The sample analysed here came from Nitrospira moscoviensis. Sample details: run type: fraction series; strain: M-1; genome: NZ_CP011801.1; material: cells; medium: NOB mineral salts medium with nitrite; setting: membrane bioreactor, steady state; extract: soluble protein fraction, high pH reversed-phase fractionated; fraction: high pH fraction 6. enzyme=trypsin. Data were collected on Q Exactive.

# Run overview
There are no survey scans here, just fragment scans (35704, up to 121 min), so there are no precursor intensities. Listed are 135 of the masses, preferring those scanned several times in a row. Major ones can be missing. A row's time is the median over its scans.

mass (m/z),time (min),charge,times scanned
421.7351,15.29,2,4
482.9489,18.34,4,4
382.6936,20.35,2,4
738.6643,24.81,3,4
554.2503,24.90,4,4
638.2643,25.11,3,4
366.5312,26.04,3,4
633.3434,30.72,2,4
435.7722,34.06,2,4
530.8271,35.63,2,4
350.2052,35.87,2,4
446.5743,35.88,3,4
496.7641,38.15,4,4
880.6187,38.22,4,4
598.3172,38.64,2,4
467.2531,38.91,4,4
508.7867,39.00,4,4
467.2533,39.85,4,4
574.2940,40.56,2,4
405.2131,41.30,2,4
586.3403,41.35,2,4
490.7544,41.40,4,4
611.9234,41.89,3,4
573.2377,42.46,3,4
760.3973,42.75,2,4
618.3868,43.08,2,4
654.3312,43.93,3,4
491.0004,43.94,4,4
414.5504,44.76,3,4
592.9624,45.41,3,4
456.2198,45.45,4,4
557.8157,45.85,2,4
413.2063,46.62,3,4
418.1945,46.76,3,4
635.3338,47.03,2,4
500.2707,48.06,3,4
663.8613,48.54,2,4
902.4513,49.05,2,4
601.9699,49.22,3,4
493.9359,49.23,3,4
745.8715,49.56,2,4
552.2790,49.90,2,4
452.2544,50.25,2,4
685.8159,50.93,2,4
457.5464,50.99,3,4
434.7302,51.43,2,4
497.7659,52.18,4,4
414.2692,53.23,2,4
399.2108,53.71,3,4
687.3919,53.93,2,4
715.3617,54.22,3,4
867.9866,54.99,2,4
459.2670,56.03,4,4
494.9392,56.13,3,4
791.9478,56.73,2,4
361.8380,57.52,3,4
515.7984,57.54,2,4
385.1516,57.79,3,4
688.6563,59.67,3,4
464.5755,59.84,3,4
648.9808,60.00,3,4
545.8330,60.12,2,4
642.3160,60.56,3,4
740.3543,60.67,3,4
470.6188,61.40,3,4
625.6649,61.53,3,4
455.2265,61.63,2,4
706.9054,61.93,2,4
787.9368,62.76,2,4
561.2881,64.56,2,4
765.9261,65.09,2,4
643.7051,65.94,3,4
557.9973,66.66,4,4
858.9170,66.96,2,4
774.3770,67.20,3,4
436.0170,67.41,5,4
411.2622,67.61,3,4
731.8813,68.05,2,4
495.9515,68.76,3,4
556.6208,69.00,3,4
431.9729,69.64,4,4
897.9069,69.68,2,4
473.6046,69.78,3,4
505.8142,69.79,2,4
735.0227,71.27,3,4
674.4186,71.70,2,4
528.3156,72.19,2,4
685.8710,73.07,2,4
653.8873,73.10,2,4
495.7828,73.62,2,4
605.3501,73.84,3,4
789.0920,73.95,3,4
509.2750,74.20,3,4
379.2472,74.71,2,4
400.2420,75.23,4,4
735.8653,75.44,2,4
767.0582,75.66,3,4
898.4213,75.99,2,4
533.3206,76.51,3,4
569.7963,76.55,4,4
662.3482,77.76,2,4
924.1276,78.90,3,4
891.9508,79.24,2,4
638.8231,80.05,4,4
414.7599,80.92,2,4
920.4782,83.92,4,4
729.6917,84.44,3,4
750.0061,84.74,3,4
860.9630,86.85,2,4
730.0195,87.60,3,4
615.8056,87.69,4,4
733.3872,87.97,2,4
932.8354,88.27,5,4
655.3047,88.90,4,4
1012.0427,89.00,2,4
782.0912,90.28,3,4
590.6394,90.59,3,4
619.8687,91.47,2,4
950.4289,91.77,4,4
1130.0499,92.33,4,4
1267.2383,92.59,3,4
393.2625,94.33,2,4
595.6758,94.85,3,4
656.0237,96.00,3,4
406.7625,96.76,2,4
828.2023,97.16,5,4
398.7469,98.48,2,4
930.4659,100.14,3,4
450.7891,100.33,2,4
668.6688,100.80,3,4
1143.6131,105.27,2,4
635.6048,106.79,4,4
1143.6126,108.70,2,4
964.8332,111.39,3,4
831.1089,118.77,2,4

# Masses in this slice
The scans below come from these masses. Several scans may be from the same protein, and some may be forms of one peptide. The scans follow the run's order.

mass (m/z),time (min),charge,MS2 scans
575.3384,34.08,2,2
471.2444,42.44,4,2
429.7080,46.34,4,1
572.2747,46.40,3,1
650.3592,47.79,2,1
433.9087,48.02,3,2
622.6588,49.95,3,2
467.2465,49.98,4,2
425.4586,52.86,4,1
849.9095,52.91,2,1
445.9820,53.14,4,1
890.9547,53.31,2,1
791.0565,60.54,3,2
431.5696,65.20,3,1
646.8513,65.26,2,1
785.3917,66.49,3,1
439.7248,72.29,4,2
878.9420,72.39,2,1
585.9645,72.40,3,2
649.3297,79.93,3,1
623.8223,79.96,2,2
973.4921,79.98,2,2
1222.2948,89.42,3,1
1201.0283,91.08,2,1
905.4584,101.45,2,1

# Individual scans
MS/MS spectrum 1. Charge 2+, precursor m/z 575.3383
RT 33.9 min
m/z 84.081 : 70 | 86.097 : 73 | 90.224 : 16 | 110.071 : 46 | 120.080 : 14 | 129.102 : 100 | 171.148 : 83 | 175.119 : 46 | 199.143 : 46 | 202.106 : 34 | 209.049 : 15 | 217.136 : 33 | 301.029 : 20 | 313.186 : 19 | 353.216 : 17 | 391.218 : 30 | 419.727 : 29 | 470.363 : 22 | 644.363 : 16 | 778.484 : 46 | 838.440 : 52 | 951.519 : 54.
Peak identities: 86.097 [L/I immonium] | 110.071 [H immonium] | 171.148 [a2] | 175.119 [y1] | 199.143 [b2] | 391.218 [y6^2] | 419.727 [y7^2] | 644.363 [y5] | 838.440 [y7] | 951.519 [y8]
What it could be:
1. VVIGHENILR [firm]
Source protein: Acyl-[acyl-carrier-protein]--UDP-N-acetylglucosamine O-acyltransferase (lpxA, A0A0K2GG54)

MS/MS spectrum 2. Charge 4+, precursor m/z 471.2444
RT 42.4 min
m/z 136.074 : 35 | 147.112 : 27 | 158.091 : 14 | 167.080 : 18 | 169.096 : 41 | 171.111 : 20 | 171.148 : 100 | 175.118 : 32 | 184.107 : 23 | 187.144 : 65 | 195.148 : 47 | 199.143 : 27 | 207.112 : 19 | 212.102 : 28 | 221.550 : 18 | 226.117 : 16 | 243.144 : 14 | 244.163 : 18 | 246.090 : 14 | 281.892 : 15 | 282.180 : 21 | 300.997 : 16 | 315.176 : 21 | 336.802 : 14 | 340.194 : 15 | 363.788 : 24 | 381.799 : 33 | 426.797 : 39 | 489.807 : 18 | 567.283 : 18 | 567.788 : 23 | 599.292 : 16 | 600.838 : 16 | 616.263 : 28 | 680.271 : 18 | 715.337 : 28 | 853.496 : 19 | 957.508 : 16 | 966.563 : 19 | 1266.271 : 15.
Peak identities: 158.091 [y1-NH3] | 171.148 [a2] | 175.118 [y1] | 199.143 [b2] | 282.180 [internal PAL] | 315.176 [y3-CH4SO] | 599.292 [y11^2] | 680.271 [y6] | 715.337 [y7-CH4SO] | 853.496 [b8] | 966.563 [b9]
What it could be:
1. VVPNKFPALHVEGDM(ox)GR [good]
Source protein: Galactose-1-phosphate uridylyltransferase (galT, A0A0K2GGP8)

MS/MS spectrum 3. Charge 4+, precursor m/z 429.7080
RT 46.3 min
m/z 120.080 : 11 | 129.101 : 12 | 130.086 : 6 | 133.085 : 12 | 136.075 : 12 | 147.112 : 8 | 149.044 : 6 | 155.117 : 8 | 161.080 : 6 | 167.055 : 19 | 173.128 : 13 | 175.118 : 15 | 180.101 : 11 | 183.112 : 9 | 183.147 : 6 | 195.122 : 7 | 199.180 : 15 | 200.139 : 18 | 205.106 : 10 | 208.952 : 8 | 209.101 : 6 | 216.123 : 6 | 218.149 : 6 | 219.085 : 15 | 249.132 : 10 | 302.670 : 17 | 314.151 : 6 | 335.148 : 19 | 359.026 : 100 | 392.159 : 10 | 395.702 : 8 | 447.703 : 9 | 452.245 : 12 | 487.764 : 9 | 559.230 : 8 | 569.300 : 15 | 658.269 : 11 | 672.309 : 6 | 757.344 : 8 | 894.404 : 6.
Peak identities: 136.075 [Y immonium] | 175.118 [y1] | 200.139 [a2] | 335.148 [y2] | 447.703 [y7^2] | 658.269 [y5] | 757.344 [y6] | 894.404 [y7]
What it could be:
1. NILM(ox)AYVHVAHDC(cam)R isolated at M+1 [fair]
Source protein: Acyl-[acyl-carrier-protein]--UDP-N-acetylglucosamine O-acyltransferase (lpxA, A0A0K2GG54), if the peptide is right

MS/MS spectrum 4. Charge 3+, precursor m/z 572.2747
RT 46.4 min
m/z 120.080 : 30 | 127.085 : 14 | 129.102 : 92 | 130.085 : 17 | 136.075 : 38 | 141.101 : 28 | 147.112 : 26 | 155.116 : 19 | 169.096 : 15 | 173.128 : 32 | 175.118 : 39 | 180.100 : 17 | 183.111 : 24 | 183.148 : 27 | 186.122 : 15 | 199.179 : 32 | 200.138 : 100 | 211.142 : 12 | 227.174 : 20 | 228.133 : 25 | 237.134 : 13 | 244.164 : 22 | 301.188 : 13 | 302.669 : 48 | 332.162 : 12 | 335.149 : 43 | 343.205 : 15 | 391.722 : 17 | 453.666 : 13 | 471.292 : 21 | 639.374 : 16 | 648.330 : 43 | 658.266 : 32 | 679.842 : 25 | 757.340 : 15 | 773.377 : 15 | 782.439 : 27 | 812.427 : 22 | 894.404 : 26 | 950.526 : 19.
Peak identities: 136.075 [Y immonium] | 175.118 [y1] | 200.138 [a2] | 228.133 [b2] | 332.162 [internal LM(ox)A] | 335.149 [y2] | 658.266 [y5] | 757.340 [y6] | 894.404 [y7]
What it could be:
1. NILM(ox)AYVHVAHDC(cam)R [good]
Source protein: Acyl-[acyl-carrier-protein]--UDP-N-acetylglucosamine O-acyltransferase (lpxA, A0A0K2GG54)

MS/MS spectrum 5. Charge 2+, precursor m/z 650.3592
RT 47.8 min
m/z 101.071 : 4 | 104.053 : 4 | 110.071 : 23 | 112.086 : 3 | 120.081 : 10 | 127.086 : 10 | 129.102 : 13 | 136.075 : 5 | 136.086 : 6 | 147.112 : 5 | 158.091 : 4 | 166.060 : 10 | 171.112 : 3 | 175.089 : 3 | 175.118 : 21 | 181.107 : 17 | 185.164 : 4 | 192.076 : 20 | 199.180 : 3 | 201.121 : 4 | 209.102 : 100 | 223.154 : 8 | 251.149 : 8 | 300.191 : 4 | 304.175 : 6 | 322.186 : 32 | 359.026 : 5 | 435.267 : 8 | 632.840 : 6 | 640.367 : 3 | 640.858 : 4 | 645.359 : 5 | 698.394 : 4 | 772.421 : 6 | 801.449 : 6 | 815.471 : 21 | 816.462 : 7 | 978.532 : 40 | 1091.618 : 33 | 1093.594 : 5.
Peak identities: 110.071 [H immonium] | 112.086 [R-NH3 immonium] | 136.075 [Y immonium] | 158.091 [y1-NH3] | 171.112 [internal GL] | 175.118 [y1] | 181.107 [a2] | 209.102 [b2] | 223.154 [internal HL-CO] | 251.149 [internal HL] | 304.175 [b3-H2O] | 322.186 [b3] | 645.359 [y6] | 815.471 [y8] | 978.532 [y9] | 1091.618 [y10]
What it could be:
1. AHLYGLNSVGLR [good]
Source protein: Acyl-[acyl-carrier-protein]--UDP-N-acetylglucosamine O-acyltransferase (lpxA, A0A0K2GG54)

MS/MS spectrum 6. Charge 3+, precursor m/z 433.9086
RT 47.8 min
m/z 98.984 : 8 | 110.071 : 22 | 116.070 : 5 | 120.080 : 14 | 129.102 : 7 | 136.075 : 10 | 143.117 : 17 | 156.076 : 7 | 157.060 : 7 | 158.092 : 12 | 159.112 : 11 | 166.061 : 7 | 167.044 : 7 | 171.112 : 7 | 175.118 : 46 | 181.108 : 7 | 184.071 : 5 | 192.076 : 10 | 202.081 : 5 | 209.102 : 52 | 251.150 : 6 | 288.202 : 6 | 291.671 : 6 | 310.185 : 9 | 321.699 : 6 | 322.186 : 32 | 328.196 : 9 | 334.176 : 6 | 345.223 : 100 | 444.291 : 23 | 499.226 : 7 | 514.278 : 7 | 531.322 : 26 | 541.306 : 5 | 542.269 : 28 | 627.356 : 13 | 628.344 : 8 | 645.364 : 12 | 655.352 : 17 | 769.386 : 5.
The same neutral mass as scan 5, at another charge and at about the same time. Shared peaks include scan 5's b2, b3, y1 and y6.
Peak identities: 110.071 [H immonium] | 136.075 [Y immonium] | 143.117 [internal GL-CO] | 158.092 [y1-NH3] | 171.112 [internal GL] | 175.118 [y1] | 181.108 [a2] | 184.071 [internal NS-H2O] | 202.081 [internal NS] | 209.102 [b2] | 251.150 [internal HL] | 288.202 [y2] | 322.186 [b3] | 328.196 [y3-NH3] | 334.176 [internal LYG] | 345.223 [y3] | 444.291 [y4] | 514.278 [a5] | 531.322 [y5] | 542.269 [b5] | 627.356 [y6-H2O] | 628.344 [y6-NH3] | 645.364 [y6] | 655.352 [b6]
What it could be:
1. AHLYGLNSVGLR [firm]
Source protein: Acyl-[acyl-carrier-protein]--UDP-N-acetylglucosamine O-acyltransferase (lpxA, A0A0K2GG54)

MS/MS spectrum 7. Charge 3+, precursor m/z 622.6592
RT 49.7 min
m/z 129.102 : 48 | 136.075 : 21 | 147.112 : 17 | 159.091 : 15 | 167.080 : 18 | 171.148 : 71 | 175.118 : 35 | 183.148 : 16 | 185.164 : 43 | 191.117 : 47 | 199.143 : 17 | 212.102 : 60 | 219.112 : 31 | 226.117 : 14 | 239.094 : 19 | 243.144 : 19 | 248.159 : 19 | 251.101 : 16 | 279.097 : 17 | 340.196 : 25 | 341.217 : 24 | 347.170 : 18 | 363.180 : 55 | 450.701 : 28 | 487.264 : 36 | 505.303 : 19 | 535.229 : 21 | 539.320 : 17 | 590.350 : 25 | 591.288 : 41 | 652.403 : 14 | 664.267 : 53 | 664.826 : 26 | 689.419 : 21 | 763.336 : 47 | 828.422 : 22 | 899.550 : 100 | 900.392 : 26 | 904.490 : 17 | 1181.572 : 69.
Against scan 2, this peptide measures about 15.99 Da lighter. The peaks in common include scan 2's b2 and y1. Moved by the same mass, divided by the ion's charge: scan 2's y6 to 664.267, y11^2 to 591.288.
Peak identities: 171.148 [a2] | 175.118 [y1] | 199.143 [b2] | 340.196 [internal PNK] | 363.180 [y3] | 450.701 [y8^2] | 487.264 [internal PNKF] | 535.229 [y5] | 591.288 [y11^2] | 664.267 [y6] | 664.826 [y12^2] | 763.336 [y7] | 900.392 [y8] | 1181.572 [y11]
What it could be:
1. VVPNKFPALHVEGDMGR [firm]
Source protein: Galactose-1-phosphate uridylyltransferase (galT, A0A0K2GGP8)

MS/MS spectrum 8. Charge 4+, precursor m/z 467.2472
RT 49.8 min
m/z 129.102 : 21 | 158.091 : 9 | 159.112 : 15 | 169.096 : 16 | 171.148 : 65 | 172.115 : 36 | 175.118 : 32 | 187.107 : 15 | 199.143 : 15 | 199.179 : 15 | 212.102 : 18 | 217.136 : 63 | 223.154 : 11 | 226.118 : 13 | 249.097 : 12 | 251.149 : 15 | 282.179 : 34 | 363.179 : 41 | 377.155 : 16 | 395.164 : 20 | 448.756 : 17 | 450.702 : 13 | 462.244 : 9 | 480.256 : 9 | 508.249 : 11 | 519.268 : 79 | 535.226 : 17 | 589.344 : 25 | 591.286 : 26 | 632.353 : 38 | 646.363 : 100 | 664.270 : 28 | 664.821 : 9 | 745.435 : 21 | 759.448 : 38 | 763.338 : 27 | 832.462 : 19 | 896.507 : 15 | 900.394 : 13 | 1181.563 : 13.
Same neutral mass as scan 7, in a different charge state and at about the same time. The peaks in common include scan 7's y5, y6, y7, y8, y8^2, y11, y11^2 and y12^2.
Peak identities: 158.091 [y1-NH3] | 171.148 [a2] | 175.118 [y1] | 199.143 [b2] | 282.179 [internal PAL] | 363.179 [y3] | 450.702 [y8^2] | 535.226 [y5] | 591.286 [y11^2] | 664.270 [y6] | 664.821 [y12^2] | 763.338 [y7] | 900.394 [y8] | 1181.563 [y11]
What it could be:
1. VVPNKFPALHVEGDMGR [firm]
Source protein: Galactose-1-phosphate uridylyltransferase (galT, A0A0K2GGP8)
Probable second peptide in the scan: VSLIGVGMR, charge 2, m/z 466.27; its peaks: 187.107 [b2] | 462.244 [y4] | 519.268 [y5] | 632.353 [y6] | 745.435 [y7] | 832.462 [y8]

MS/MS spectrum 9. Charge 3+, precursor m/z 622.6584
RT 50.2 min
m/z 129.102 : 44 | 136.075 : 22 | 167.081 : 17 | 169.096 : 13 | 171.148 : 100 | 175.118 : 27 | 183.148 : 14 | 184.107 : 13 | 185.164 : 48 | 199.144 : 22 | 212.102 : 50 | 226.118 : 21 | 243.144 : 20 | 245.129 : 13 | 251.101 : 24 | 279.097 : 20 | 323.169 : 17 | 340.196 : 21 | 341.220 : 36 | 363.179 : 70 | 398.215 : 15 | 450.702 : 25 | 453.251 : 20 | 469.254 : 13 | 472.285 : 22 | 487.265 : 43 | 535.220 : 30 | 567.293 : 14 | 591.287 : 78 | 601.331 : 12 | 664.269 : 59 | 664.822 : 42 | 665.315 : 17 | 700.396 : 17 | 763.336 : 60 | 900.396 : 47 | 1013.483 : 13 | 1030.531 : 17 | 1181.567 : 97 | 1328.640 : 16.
The same precursor as scan 7 and at about the same time. Shared peaks include scan 7's y3, y6, y7, y8, y8^2, y11, y11^2 and y12^2.
Peak identities: 169.096 [internal PA] | 171.148 [a2] | 175.118 [y1] | 184.107 [internal PN-CO] | 199.144 [b2] | 212.102 [internal PN] | 243.144 [internal NK] | 245.129 [internal FP] | 340.196 [internal PNK] | 363.179 [y3] | 450.702 [y8^2] | 487.265 [internal PNKF] | 591.287 [y11^2] | 664.269 [y6] | 664.822 [y12^2] | 763.336 [y7] | 900.396 [y8] | 1013.483 [y9] | 1181.567 [y11] | 1328.640 [y12]
What it could be:
1. VVPNKFPALHVEGDMGR [firm]
Source protein: Galactose-1-phosphate uridylyltransferase (galT, A0A0K2GGP8)

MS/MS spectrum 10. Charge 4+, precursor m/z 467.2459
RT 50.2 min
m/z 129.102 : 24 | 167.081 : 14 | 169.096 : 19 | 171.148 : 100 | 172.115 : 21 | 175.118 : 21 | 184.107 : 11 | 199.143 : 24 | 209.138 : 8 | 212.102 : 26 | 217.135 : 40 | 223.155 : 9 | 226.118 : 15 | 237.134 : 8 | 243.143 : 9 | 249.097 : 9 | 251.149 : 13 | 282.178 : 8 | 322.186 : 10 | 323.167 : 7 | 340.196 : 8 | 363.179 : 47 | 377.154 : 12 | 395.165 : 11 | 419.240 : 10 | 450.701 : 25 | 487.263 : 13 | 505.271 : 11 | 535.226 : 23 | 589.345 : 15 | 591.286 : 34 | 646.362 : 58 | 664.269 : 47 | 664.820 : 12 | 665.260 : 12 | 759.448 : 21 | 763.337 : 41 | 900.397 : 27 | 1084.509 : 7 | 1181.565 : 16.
Same neutral mass as scan 9, in a different charge state and at about the same time. Shared peaks include that scan's y3, y6, y7, y8, y8^2, y11, y11^2 and y12^2.
Peak identities: 169.096 [internal PA] | 171.148 [a2] | 175.118 [y1] | 184.107 [internal PN-CO] | 199.143 [b2] | 209.138 [internal HV-CO] | 212.102 [internal PN] | 223.155 [internal LH-CO] | 237.134 [internal HV] | 243.143 [internal NK] | 251.149 [internal LH] | 282.178 [internal PAL] | 322.186 [internal ALH] | 340.196 [internal PNK] | 363.179 [y3] | 419.240 [internal PALH] | 450.701 [y8^2] | 487.263 [internal PNKF] | 535.226 [y5] | 591.286 [y11^2] | 664.269 [y6] | 664.820 [y12^2] | 763.337 [y7] | 900.397 [y8] | 1084.509 [y10] | 1181.565 [y11]
What it could be:
1. VVPNKFPALHVEGDMGR [firm]
Source protein: Galactose-1-phosphate uridylyltransferase (galT, A0A0K2GGP8)

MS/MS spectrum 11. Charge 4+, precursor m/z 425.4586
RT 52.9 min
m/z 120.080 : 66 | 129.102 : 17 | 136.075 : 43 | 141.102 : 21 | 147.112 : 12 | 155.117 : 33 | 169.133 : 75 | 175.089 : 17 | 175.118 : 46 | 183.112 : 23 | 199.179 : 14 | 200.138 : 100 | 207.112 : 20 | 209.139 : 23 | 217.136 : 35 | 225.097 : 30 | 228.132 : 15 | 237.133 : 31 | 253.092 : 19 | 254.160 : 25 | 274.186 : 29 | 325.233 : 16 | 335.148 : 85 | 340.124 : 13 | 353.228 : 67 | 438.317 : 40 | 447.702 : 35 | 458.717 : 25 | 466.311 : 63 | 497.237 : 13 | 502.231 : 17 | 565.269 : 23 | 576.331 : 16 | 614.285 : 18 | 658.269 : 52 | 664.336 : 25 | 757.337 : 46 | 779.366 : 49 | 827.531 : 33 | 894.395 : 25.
Relative to scan 4, the neutral mass is about 16.00 Da lighter. The peaks in common include scan 4's b2, y1, y2, y5, y6 and y7.
Peak identities: 136.075 [Y immonium] | 175.118 [y1] | 200.138 [a2] | 228.132 [b2] | 335.148 [y2] | 447.702 [y7^2] | 497.237 [y8^2] | 614.285 [y10^2] | 658.269 [y5] | 757.337 [y6] | 894.395 [y7]
What it could be:
1. NILMAYVHVAHDC(cam)R [firm]
Source protein: Acyl-[acyl-carrier-protein]--UDP-N-acetylglucosamine O-acyltransferase (lpxA, A0A0K2GG54)
Probable second peptide in the scan: RPVLILSHDVFNER, charge 4, m/z 424.49; its peaks: 254.160 [b2] | 353.228 [b3] | 466.311 [b4] | 565.269 [y4] | 664.336 [y5] | 779.366 [y6]

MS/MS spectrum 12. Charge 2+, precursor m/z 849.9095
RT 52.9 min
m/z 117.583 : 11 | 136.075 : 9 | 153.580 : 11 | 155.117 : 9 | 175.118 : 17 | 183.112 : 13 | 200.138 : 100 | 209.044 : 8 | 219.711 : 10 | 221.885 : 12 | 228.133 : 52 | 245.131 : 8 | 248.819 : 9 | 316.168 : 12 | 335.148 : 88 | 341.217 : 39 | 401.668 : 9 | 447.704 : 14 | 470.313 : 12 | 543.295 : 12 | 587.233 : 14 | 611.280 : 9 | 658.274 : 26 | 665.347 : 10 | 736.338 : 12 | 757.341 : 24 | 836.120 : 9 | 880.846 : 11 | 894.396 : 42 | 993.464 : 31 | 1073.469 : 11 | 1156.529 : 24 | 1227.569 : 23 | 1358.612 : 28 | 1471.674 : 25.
Same neutral mass as scan 11, in a different charge state and at about the same time. Recurring here: scan 11's b2, y1, y2, y5, y6, y7 and y7^2.
Peak identities: 136.075 [Y immonium] | 175.118 [y1] | 200.138 [a2] | 228.133 [b2] | 245.131 [internal LM] | 316.168 [internal LMA] | 335.148 [y2] | 341.217 [b3] | 447.704 [y7^2] | 543.295 [b5] | 587.233 [y4] | 658.274 [y5] | 736.338 [y12^2] | 757.341 [y6] | 894.396 [y7] | 993.464 [y8] | 1156.529 [y9] | 1227.569 [y10] | 1358.612 [y11] | 1471.674 [y12]
What it could be:
1. NILMAYVHVAHDC(cam)R [firm]
Source protein: Acyl-[acyl-carrier-protein]--UDP-N-acetylglucosamine O-acyltransferase (lpxA, A0A0K2GG54)

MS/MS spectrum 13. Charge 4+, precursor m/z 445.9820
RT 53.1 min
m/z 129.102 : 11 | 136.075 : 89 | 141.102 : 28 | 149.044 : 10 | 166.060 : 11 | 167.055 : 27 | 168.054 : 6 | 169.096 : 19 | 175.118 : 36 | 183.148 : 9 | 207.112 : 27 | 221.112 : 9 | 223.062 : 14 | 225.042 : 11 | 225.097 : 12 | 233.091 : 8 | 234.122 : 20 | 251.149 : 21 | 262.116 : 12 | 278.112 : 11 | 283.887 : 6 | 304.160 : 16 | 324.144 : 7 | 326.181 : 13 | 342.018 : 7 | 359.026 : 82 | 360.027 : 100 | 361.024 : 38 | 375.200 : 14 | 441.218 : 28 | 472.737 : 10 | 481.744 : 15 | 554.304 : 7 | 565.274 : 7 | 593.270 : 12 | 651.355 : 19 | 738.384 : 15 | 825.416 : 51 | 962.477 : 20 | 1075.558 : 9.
Peak identities: 136.075 [Y immonium] | 141.102 [a2] | 169.096 [b2] | 175.118 [y1] | 221.112 [y3^2] | 225.097 [internal HS] | 234.122 [internal NF-CO] | 251.149 [internal LH] | 262.116 [internal NF] | 278.112 [internal YN] | 304.160 [y2] | 326.181 [y5^2] | 375.200 [internal NFI] | 441.218 [y3] | 472.737 [y8-H2O^2] | 481.744 [y8^2] | 554.304 [y4] | 565.274 [a5] | 593.270 [b5] | 651.355 [y5] | 738.384 [y6] | 825.416 [y7] | 962.477 [y8] | 1075.558 [y9]
What it could be:
1. PAYNFILHSSPLHER [firm]
Source protein: Galactose-1-phosphate uridylyltransferase (galT, A0A0K2GGP8)

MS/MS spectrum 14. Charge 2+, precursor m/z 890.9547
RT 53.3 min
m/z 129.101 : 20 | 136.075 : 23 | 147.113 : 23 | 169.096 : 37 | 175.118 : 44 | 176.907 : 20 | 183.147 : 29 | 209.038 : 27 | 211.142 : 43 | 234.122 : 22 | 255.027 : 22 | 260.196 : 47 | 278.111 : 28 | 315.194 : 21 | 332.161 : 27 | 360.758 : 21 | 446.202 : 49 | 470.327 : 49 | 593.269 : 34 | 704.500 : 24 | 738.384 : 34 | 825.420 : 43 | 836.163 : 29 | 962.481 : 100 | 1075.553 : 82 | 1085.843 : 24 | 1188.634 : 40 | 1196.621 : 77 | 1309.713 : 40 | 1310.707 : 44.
The same neutral mass as scan 13, at another charge and at about the same time. The peaks in common include that scan's b2, b5, y1, y6, y7, y8 and y9.
Peak identities: 136.075 [Y immonium] | 169.096 [b2] | 175.118 [y1] | 183.147 [internal PL-CO] | 211.142 [internal PL] | 278.111 [internal YN] | 332.161 [b3] | 446.202 [b4] | 593.269 [b5] | 738.384 [y6] | 825.420 [y7] | 962.481 [y8] | 1075.553 [y9] | 1188.634 [y10]
What it could be:
1. PAYNFILHSSPLHER [firm]
Source protein: Galactose-1-phosphate uridylyltransferase (galT, A0A0K2GGP8)

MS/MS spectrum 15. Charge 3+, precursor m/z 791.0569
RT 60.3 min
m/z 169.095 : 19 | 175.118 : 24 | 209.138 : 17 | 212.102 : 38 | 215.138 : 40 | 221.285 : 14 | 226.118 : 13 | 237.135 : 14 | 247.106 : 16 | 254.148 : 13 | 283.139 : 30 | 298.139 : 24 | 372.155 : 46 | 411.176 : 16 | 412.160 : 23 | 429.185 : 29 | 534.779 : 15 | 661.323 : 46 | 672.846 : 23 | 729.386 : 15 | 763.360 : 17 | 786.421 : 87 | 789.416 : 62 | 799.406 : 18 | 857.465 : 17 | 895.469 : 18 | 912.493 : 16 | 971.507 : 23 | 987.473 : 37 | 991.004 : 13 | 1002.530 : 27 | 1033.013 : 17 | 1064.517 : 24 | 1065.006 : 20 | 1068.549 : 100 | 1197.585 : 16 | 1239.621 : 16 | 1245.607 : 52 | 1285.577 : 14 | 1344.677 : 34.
Peak identities: 169.095 [internal PA] | 175.118 [y1] | 212.102 [internal PN] | 215.138 [a2] | 226.118 [internal PQ] | 283.139 [internal PNA] | 298.139 [internal PAE] | 372.155 [b3-H2O] | 534.779 [y9^2] | 786.421 [y6] | 857.465 [y7] | 971.507 [y8] | 987.473 [b8-H2O] | 991.004 [y17^2] | 1064.517 [y18^2] | 1068.549 [y9] | 1197.585 [y10] | 1285.577 [b11-NH3]
What it could be:
1. EIM(ox)AYRPQPAEPNAPNWTIR isolated at M+1 [good]
Source protein: Galactose-1-phosphate uridylyltransferase (galT, A0A0K2GGP8)

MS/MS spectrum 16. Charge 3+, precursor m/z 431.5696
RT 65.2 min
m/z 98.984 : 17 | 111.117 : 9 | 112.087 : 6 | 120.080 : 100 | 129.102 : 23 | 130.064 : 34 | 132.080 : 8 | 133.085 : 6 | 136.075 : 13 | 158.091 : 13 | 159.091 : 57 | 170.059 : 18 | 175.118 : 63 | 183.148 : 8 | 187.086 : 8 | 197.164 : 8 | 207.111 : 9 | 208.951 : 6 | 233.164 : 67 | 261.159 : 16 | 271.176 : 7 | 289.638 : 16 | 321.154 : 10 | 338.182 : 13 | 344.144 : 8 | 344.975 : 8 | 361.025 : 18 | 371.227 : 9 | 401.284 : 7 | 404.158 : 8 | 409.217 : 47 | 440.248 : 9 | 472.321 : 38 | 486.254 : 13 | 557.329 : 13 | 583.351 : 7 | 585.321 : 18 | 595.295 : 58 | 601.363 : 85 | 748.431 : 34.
Peak identities: 112.087 [R-NH3 immonium] | 136.075 [Y immonium] | 158.091 [y1-NH3] | 159.091 [W immonium] | 175.118 [y1] | 289.638 [y4-NH3^2] | 321.154 [y2-NH3] | 338.182 [y2] | 344.144 [internal EDV] | 371.227 [b3] | 409.217 [y3] | 486.254 [b4] | 557.329 [a5] | 585.321 [b5] | 595.295 [y4]
What it could be:
1. KIEDVLWAYR [firm]
Source protein: Galactose-1-phosphate uridylyltransferase (galT, A0A0K2GGP8)

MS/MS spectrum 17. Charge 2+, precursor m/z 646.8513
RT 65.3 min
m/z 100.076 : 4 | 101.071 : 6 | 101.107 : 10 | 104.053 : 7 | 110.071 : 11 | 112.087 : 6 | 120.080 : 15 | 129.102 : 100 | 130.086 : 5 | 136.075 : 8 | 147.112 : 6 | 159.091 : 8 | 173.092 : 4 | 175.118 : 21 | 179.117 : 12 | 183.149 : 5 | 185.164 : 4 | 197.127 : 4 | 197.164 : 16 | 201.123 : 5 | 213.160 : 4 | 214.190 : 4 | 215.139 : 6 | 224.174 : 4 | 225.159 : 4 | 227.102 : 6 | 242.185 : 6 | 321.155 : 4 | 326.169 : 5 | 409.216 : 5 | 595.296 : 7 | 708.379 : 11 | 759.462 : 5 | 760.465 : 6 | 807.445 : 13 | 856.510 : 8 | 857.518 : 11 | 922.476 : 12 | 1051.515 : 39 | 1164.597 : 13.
The same neutral mass as scan 16, at another charge and at about the same time. The peaks in common include scan 16's y1, y3 and y4.
Peak identities: 101.107 [a1] | 112.087 [R-NH3 immonium] | 136.075 [Y immonium] | 159.091 [W immonium] | 175.118 [y1] | 214.190 [a2] | 224.174 [b2-H2O] | 225.159 [b2-NH3] | 242.185 [b2] | 321.155 [y2-NH3] | 409.216 [y3] | 595.296 [y4] | 708.379 [y5] | 807.445 [y6] | 922.476 [y7] | 1051.515 [y8] | 1164.597 [y9]
What it could be:
1. KIEDVLWAYR [firm]
Source protein: Galactose-1-phosphate uridylyltransferase (galT, A0A0K2GGP8)

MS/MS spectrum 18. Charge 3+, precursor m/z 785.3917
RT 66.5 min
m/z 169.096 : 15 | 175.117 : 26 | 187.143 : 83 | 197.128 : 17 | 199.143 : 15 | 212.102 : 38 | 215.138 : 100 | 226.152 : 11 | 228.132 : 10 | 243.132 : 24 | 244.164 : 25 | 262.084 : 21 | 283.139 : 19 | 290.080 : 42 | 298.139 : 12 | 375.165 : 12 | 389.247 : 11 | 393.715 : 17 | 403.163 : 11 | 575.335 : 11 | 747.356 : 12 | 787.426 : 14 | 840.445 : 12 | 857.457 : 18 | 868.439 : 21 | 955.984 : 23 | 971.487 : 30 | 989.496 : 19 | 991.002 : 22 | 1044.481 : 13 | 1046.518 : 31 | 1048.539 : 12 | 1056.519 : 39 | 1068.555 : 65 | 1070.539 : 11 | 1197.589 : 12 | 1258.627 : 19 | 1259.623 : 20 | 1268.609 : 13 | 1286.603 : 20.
Peak identities: 169.096 [internal PA] | 175.117 [y1] | 212.102 [internal PN] | 215.138 [a2] | 243.132 [b2] | 283.139 [internal PNA] | 298.139 [internal PAE] | 389.247 [y3] | 393.715 [y6^2] | 575.335 [y4] | 747.356 [b6-NH3] | 840.445 [y7-NH3] | 857.457 [y7] | 971.487 [y8] | 989.496 [b8] | 991.002 [y17^2] | 1056.519 [y18^2] | 1068.555 [y9] | 1197.589 [y10] | 1268.609 [b11-H2O] | 1286.603 [b11]
What it could be:
1. EIMAYRPQPAEPNAPNWTIR [firm]
Source protein: Galactose-1-phosphate uridylyltransferase (galT, A0A0K2GGP8)

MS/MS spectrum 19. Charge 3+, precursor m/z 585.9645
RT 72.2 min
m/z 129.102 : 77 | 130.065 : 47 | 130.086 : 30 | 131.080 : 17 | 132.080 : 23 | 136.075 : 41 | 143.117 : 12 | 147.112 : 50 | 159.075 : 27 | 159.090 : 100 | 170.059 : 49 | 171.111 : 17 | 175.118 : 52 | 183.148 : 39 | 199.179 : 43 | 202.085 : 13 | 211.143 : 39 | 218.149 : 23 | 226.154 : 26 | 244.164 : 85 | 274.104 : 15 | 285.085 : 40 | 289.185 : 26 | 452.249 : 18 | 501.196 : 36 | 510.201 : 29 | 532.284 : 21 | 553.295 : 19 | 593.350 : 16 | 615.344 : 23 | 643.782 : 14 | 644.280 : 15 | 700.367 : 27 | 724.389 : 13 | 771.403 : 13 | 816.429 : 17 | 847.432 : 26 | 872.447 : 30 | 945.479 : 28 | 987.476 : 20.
Peak identities: 129.102 [y1-H2O] | 130.086 [y1-NH3] | 131.080 [a2] | 136.075 [Y immonium] | 147.112 [y1] | 159.075 [b2] | 159.090 [W immonium] | 226.154 [y2-H2O] | 244.164 [y2] | 274.104 [b3] | 643.782 [b10^2] | 644.280 [b10^2 M+1]
What it could be:
1. TGDFYHWHLEIIPK [good]
Source protein: Galactose-1-phosphate uridylyltransferase (galT, A0A0K2GGP8)

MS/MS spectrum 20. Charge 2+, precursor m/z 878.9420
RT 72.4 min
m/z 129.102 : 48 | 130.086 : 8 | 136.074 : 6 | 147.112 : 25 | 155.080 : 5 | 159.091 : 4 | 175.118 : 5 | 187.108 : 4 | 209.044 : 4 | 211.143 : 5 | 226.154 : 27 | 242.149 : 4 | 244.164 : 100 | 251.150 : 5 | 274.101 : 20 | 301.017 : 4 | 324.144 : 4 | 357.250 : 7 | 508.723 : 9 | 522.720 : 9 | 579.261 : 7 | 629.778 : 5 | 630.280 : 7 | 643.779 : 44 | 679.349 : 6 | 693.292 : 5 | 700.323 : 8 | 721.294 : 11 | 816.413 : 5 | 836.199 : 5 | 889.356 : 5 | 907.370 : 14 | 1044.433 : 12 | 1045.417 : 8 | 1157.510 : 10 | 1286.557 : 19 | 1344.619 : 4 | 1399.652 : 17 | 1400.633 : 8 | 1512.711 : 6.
Peak identities: 129.102 [y1-H2O] | 130.086 [y1-NH3] | 136.074 [Y immonium] | 147.112 [y1] | 159.091 [W immonium] | 211.143 [internal IP] | 226.154 [y2-H2O] | 244.164 [y2] | 251.150 [internal HL] | 274.101 [b3] | 324.144 [internal HW] | 357.250 [y3] | 522.720 [b8^2] | 579.261 [b9^2] | 643.779 [b10^2] | 693.292 [a6] | 700.323 [b11^2] | 721.294 [b6] | 889.356 [b7-H2O] | 907.370 [b7] | 1044.433 [b8] | 1157.510 [b9] | 1286.557 [b10] | 1399.652 [b11] | 1512.711 [b12]
What it could be:
1. TGDFYHWHLEIIPK isolated at M+1 [firm]
Source protein: Galactose-1-phosphate uridylyltransferase (galT, A0A0K2GGP8)

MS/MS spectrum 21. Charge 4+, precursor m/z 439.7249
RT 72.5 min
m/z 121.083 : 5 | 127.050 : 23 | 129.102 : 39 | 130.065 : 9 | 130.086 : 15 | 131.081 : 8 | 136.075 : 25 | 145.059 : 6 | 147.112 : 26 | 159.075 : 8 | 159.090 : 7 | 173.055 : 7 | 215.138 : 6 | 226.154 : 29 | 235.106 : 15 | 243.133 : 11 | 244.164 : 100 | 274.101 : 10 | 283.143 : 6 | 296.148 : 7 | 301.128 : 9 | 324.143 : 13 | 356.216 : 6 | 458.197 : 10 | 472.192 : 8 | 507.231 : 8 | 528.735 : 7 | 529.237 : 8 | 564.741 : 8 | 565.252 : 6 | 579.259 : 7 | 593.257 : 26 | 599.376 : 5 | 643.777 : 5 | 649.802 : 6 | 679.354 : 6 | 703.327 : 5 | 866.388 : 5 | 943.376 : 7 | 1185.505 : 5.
Same neutral mass as scan 19, at another charge and at about the same time. The peaks in common include scan 19's b2, b3, b10^2, y1 and y2.
Peak identities: 129.102 [y1-H2O] | 130.086 [y1-NH3] | 131.081 [a2] | 136.075 [Y immonium] | 145.059 [internal GD-CO] | 147.112 [y1] | 159.075 [b2] | 159.090 [W immonium] | 173.055 [internal GD] | 215.138 [internal LE-CO] | 226.154 [y2-H2O] | 243.133 [internal LE] | 244.164 [y2] | 274.101 [b3] | 296.148 [internal HW-CO] | 301.128 [internal YH] | 324.143 [internal HW] | 356.216 [internal LEI] | 579.259 [b9^2] | 599.376 [y5] | 643.777 [b10^2]
What it could be:
1. TGDFYHWHLEIIPK [good]
Source protein: Galactose-1-phosphate uridylyltransferase (galT, A0A0K2GGP8)

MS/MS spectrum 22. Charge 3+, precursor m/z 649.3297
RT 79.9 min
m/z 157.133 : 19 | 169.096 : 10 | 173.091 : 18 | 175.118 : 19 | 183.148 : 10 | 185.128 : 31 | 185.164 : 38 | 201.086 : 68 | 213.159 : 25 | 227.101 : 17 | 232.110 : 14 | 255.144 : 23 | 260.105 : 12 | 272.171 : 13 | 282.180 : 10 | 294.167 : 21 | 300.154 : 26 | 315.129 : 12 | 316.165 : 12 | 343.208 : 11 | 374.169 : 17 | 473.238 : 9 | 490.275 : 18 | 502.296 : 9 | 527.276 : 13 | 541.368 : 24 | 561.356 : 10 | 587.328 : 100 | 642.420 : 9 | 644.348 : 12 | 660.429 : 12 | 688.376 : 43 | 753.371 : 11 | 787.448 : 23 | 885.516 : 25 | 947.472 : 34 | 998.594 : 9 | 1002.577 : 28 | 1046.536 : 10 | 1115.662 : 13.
Peak identities: 169.096 [internal AP] | 175.118 [y1] | 185.164 [a2] | 213.159 [b2] | 227.101 [internal PE] | 232.110 [internal VC(cam)-CO] | 255.144 [y2-NH3] | 260.105 [internal VC(cam)] | 272.171 [y2] | 294.167 [y5^2] | 315.129 [internal AEN] | 316.165 [internal PFA] | 343.208 [y3] | 374.169 [internal PEF] | 473.238 [internal PEFV] | 490.275 [y4] | 527.276 [b5] | 587.328 [y5] | 688.376 [y6] | 753.371 [b7] | 787.448 [y7] | 947.472 [y8] | 1046.536 [y9]
What it could be:
1. IVAENPEFVC(cam)VTPFAPR [firm]
Source protein: Galactose-1-phosphate uridylyltransferase (galT, A0A0K2GGP8)
Probable second peptide in the scan: AEVLGWTPAILK, charge 2, m/z 649.38; its peaks: 201.086 [b2] | 300.154 [b3] | 541.368 [y5] | 642.420 [y6] | 885.516 [y8] | 998.594 [y9]

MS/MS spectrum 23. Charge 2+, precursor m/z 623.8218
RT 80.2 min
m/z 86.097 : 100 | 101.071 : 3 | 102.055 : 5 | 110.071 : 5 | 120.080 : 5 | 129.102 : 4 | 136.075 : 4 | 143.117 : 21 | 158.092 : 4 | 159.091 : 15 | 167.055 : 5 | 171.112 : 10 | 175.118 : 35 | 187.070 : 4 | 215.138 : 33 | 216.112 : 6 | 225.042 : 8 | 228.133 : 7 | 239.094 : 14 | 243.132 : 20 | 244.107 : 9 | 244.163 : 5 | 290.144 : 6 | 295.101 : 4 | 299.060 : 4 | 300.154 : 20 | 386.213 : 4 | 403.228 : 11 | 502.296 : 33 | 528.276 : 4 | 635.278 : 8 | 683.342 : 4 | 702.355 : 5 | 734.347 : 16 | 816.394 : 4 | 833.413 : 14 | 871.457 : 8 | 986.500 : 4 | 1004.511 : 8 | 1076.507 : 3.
Peak identities: no ion series assigned
What it could be: unidentified

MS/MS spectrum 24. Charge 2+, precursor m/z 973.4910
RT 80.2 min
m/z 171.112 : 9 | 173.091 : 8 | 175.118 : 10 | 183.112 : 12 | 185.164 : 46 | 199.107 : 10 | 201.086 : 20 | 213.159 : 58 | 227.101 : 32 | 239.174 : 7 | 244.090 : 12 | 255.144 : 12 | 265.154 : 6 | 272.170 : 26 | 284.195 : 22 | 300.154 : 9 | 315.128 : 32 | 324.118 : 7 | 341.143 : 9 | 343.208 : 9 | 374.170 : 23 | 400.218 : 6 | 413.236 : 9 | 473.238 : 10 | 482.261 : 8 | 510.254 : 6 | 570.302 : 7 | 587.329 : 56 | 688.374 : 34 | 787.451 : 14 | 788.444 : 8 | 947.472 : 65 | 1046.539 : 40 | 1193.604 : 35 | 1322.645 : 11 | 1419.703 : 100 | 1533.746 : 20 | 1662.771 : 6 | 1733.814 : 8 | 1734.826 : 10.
Same neutral mass as scan 22, in a different charge state and at about the same time. The peaks in common include that scan's y1, y2, y3, y5, y6, y7, y8 and y9.
Peak identities: 171.112 [internal VA] | 173.091 [internal AE-CO] | 175.118 [y1] | 185.164 [a2] | 199.107 [internal TP] | 201.086 [internal AE] | 213.159 [b2] | 227.101 [internal PE] | 244.090 [internal EN] | 255.144 [y2-NH3] | 272.170 [y2] | 284.195 [b3] | 300.154 [internal VAE] | 315.128 [internal AEN] | 341.143 [internal ENP] | 343.208 [y3] | 374.170 [internal PEF] | 413.236 [b4] | 473.238 [internal PEFV] | 510.254 [b5-NH3] | 570.302 [y5-NH3] | 587.329 [y5] | 688.374 [y6] | 787.451 [y7] | 947.472 [y8] | 1046.539 [y9] | 1193.604 [y10] | 1322.645 [y11] | 1419.703 [y12] | 1533.746 [y13] | 1662.771 [y14] | 1733.814 [y15] | 1734.826 [y15 M+1]
What it could be:
1. IVAENPEFVC(cam)VTPFAPR [firm]
Source protein: Galactose-1-phosphate uridylyltransferase (galT, A0A0K2GGP8)

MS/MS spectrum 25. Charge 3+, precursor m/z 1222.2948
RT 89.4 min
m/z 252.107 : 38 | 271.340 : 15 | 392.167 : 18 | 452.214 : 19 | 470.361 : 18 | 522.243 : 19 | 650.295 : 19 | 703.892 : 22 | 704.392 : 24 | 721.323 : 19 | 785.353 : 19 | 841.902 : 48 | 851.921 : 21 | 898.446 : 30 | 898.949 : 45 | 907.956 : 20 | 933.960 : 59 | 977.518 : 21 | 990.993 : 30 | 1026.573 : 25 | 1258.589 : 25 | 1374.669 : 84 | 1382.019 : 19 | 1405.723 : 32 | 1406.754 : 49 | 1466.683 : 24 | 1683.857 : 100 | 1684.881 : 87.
Peak identities: 252.107 [b2] | 392.167 [y3] | 522.243 [b6] | 650.295 [b8] | 721.323 [b15^2] | 785.353 [b16^2] | 841.902 [b17^2] | 898.446 [b18^2] | 898.949 [b18^2 M+1] | 933.960 [b19^2] | 1374.669 [y12] | 1683.857 [y15]
What it could be:
1. NHGAAAGATLEHSHSQLIALPIVPTSVINEIEGC(cam)R isolated at M+2 [good]
Source protein: Galactose-1-phosphate uridylyltransferase (galT, A0A0K2GGP8)

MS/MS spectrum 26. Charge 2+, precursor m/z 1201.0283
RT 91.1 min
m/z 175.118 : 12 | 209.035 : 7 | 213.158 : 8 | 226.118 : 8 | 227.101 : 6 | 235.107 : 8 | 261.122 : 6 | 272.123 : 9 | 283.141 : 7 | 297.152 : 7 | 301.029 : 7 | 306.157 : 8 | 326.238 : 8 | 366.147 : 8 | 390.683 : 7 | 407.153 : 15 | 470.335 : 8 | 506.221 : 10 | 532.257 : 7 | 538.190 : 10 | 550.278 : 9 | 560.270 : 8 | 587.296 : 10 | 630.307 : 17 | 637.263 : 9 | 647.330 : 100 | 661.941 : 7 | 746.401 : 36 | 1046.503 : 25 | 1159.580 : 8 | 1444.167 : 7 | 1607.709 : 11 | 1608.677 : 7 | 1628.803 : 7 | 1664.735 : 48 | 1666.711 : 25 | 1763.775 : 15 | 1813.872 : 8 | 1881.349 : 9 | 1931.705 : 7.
Peak identities: 175.118 [y1] | 235.107 [internal YA] | 272.123 [b3] | 306.157 [y2] | 366.147 [internal YAM] | 407.153 [internal GDYA] | 506.221 [b5] | 550.278 [y4] | 630.307 [y5-NH3] | 637.263 [b6] | 647.330 [y5] | 746.401 [y6] | 1046.503 [y9] | 1159.580 [y10] | 1607.709 [y14] | 1664.735 [y15]
What it could be:
1. VGDYAMVGGC(cam)C(cam)AIGQDVPPFMR isolated at M+1 [firm]
Source protein: Acyl-[acyl-carrier-protein]--UDP-N-acetylglucosamine O-acyltransferase (lpxA, A0A0K2GG54)

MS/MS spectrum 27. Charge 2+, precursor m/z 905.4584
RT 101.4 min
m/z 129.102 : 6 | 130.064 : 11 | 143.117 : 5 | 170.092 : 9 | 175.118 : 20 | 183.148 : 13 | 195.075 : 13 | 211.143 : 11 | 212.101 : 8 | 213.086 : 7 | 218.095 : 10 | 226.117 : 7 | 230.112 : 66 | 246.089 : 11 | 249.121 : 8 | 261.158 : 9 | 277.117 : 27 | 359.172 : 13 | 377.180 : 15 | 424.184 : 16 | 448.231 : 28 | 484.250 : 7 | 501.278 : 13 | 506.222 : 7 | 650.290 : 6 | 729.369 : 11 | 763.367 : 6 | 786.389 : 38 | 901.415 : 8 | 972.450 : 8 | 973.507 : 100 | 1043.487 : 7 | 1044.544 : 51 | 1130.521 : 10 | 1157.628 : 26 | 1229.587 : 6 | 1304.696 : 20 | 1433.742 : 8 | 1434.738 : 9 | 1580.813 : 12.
Peak identities: 175.118 [y1] | 183.148 [internal PI-CO] | 211.143 [internal PI] | 212.101 [b2-H2O] | 213.086 [b2-NH3] | 230.112 [b2] | 249.121 [internal FE-CO] | 261.158 [internal FL] | 277.117 [internal FE] | 359.172 [b3-H2O] | 377.180 [b3] | 424.184 [internal FEF] | 448.231 [y3] | 506.222 [b4] | 650.290 [y5] | 763.367 [y6] | 973.507 [y8] | 1044.544 [y9] | 1157.628 [y10] | 1304.696 [y11] | 1433.742 [y12] | 1434.738 [y12 M+1] | 1580.813 [y13]
What it could be:
1. TQFEFLAPILSDC(cam)LR [firm]
Source protein: Galactose-1-phosphate uridylyltransferase (galT, A0A0K2GGP8)

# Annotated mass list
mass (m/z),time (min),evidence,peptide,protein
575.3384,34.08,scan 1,VVIGHENILR,lpxA
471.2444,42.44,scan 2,VVPNKFPALHVEGDM(ox)GR,galT
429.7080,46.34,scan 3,NILM(ox)AYVHVAHDC(cam)R isolated at M+1 (uncertain),"lpxA, if the peptide is right"
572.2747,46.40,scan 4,NILM(ox)AYVHVAHDC(cam)R,lpxA
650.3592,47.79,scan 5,AHLYGLNSVGLR,lpxA
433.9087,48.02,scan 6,AHLYGLNSVGLR,lpxA
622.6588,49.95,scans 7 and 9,VVPNKFPALHVEGDMGR,galT
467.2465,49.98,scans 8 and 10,VVPNKFPALHVEGDMGR,galT
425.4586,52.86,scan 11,NILMAYVHVAHDC(cam)R,lpxA
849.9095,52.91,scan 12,NILMAYVHVAHDC(cam)R,lpxA
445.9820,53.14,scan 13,PAYNFILHSSPLHER,galT
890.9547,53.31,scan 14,PAYNFILHSSPLHER,galT
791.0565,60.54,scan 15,EIM(ox)AYRPQPAEPNAPNWTIR isolated at M+1,galT
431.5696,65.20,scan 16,KIEDVLWAYR,galT
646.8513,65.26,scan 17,KIEDVLWAYR,galT
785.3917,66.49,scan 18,EIMAYRPQPAEPNAPNWTIR,galT
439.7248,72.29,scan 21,TGDFYHWHLEIIPK,galT
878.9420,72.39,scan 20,TGDFYHWHLEIIPK isolated at M+1,galT
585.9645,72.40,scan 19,TGDFYHWHLEIIPK,galT
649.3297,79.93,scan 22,IVAENPEFVC(cam)VTPFAPR,galT
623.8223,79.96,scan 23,no label,-
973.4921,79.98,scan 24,IVAENPEFVC(cam)VTPFAPR,galT
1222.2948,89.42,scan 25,NHGAAAGATLEHSHSQLIALPIVPTSVINEIEGC(cam)R isolated at M+2,galT
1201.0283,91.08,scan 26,VGDYAMVGGC(cam)C(cam)AIGQDVPPFMR isolated at M+1,lpxA
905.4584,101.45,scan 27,TQFEFLAPILSDC(cam)LR,galT

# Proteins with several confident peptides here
- Scans 1, 4, 5, 6, 11, 12 and 26: 4 peptides of Acyl-[acyl-carrier-protein]--UDP-N-acetylglucosamine O-acyltransferase (lpxA, A0A0K2GG54). These scans cover residues 79-88, 110-123, 160-181 and 188-199 of its 270 residues. Scan 3 may belong here too.
- Scans 2, 7, 8, 9, 10, 13, 14, 15, 16, 17, 18, 19, 20, 21, 22, 24, 25 and 27: 8 peptides of Galactose-1-phosphate uridylyltransferase (galT, A0A0K2GGP8). These scans cover residues 54-90, 125-134, 154-188, 213-229, 251-265 and 274-302 of its 334 residues.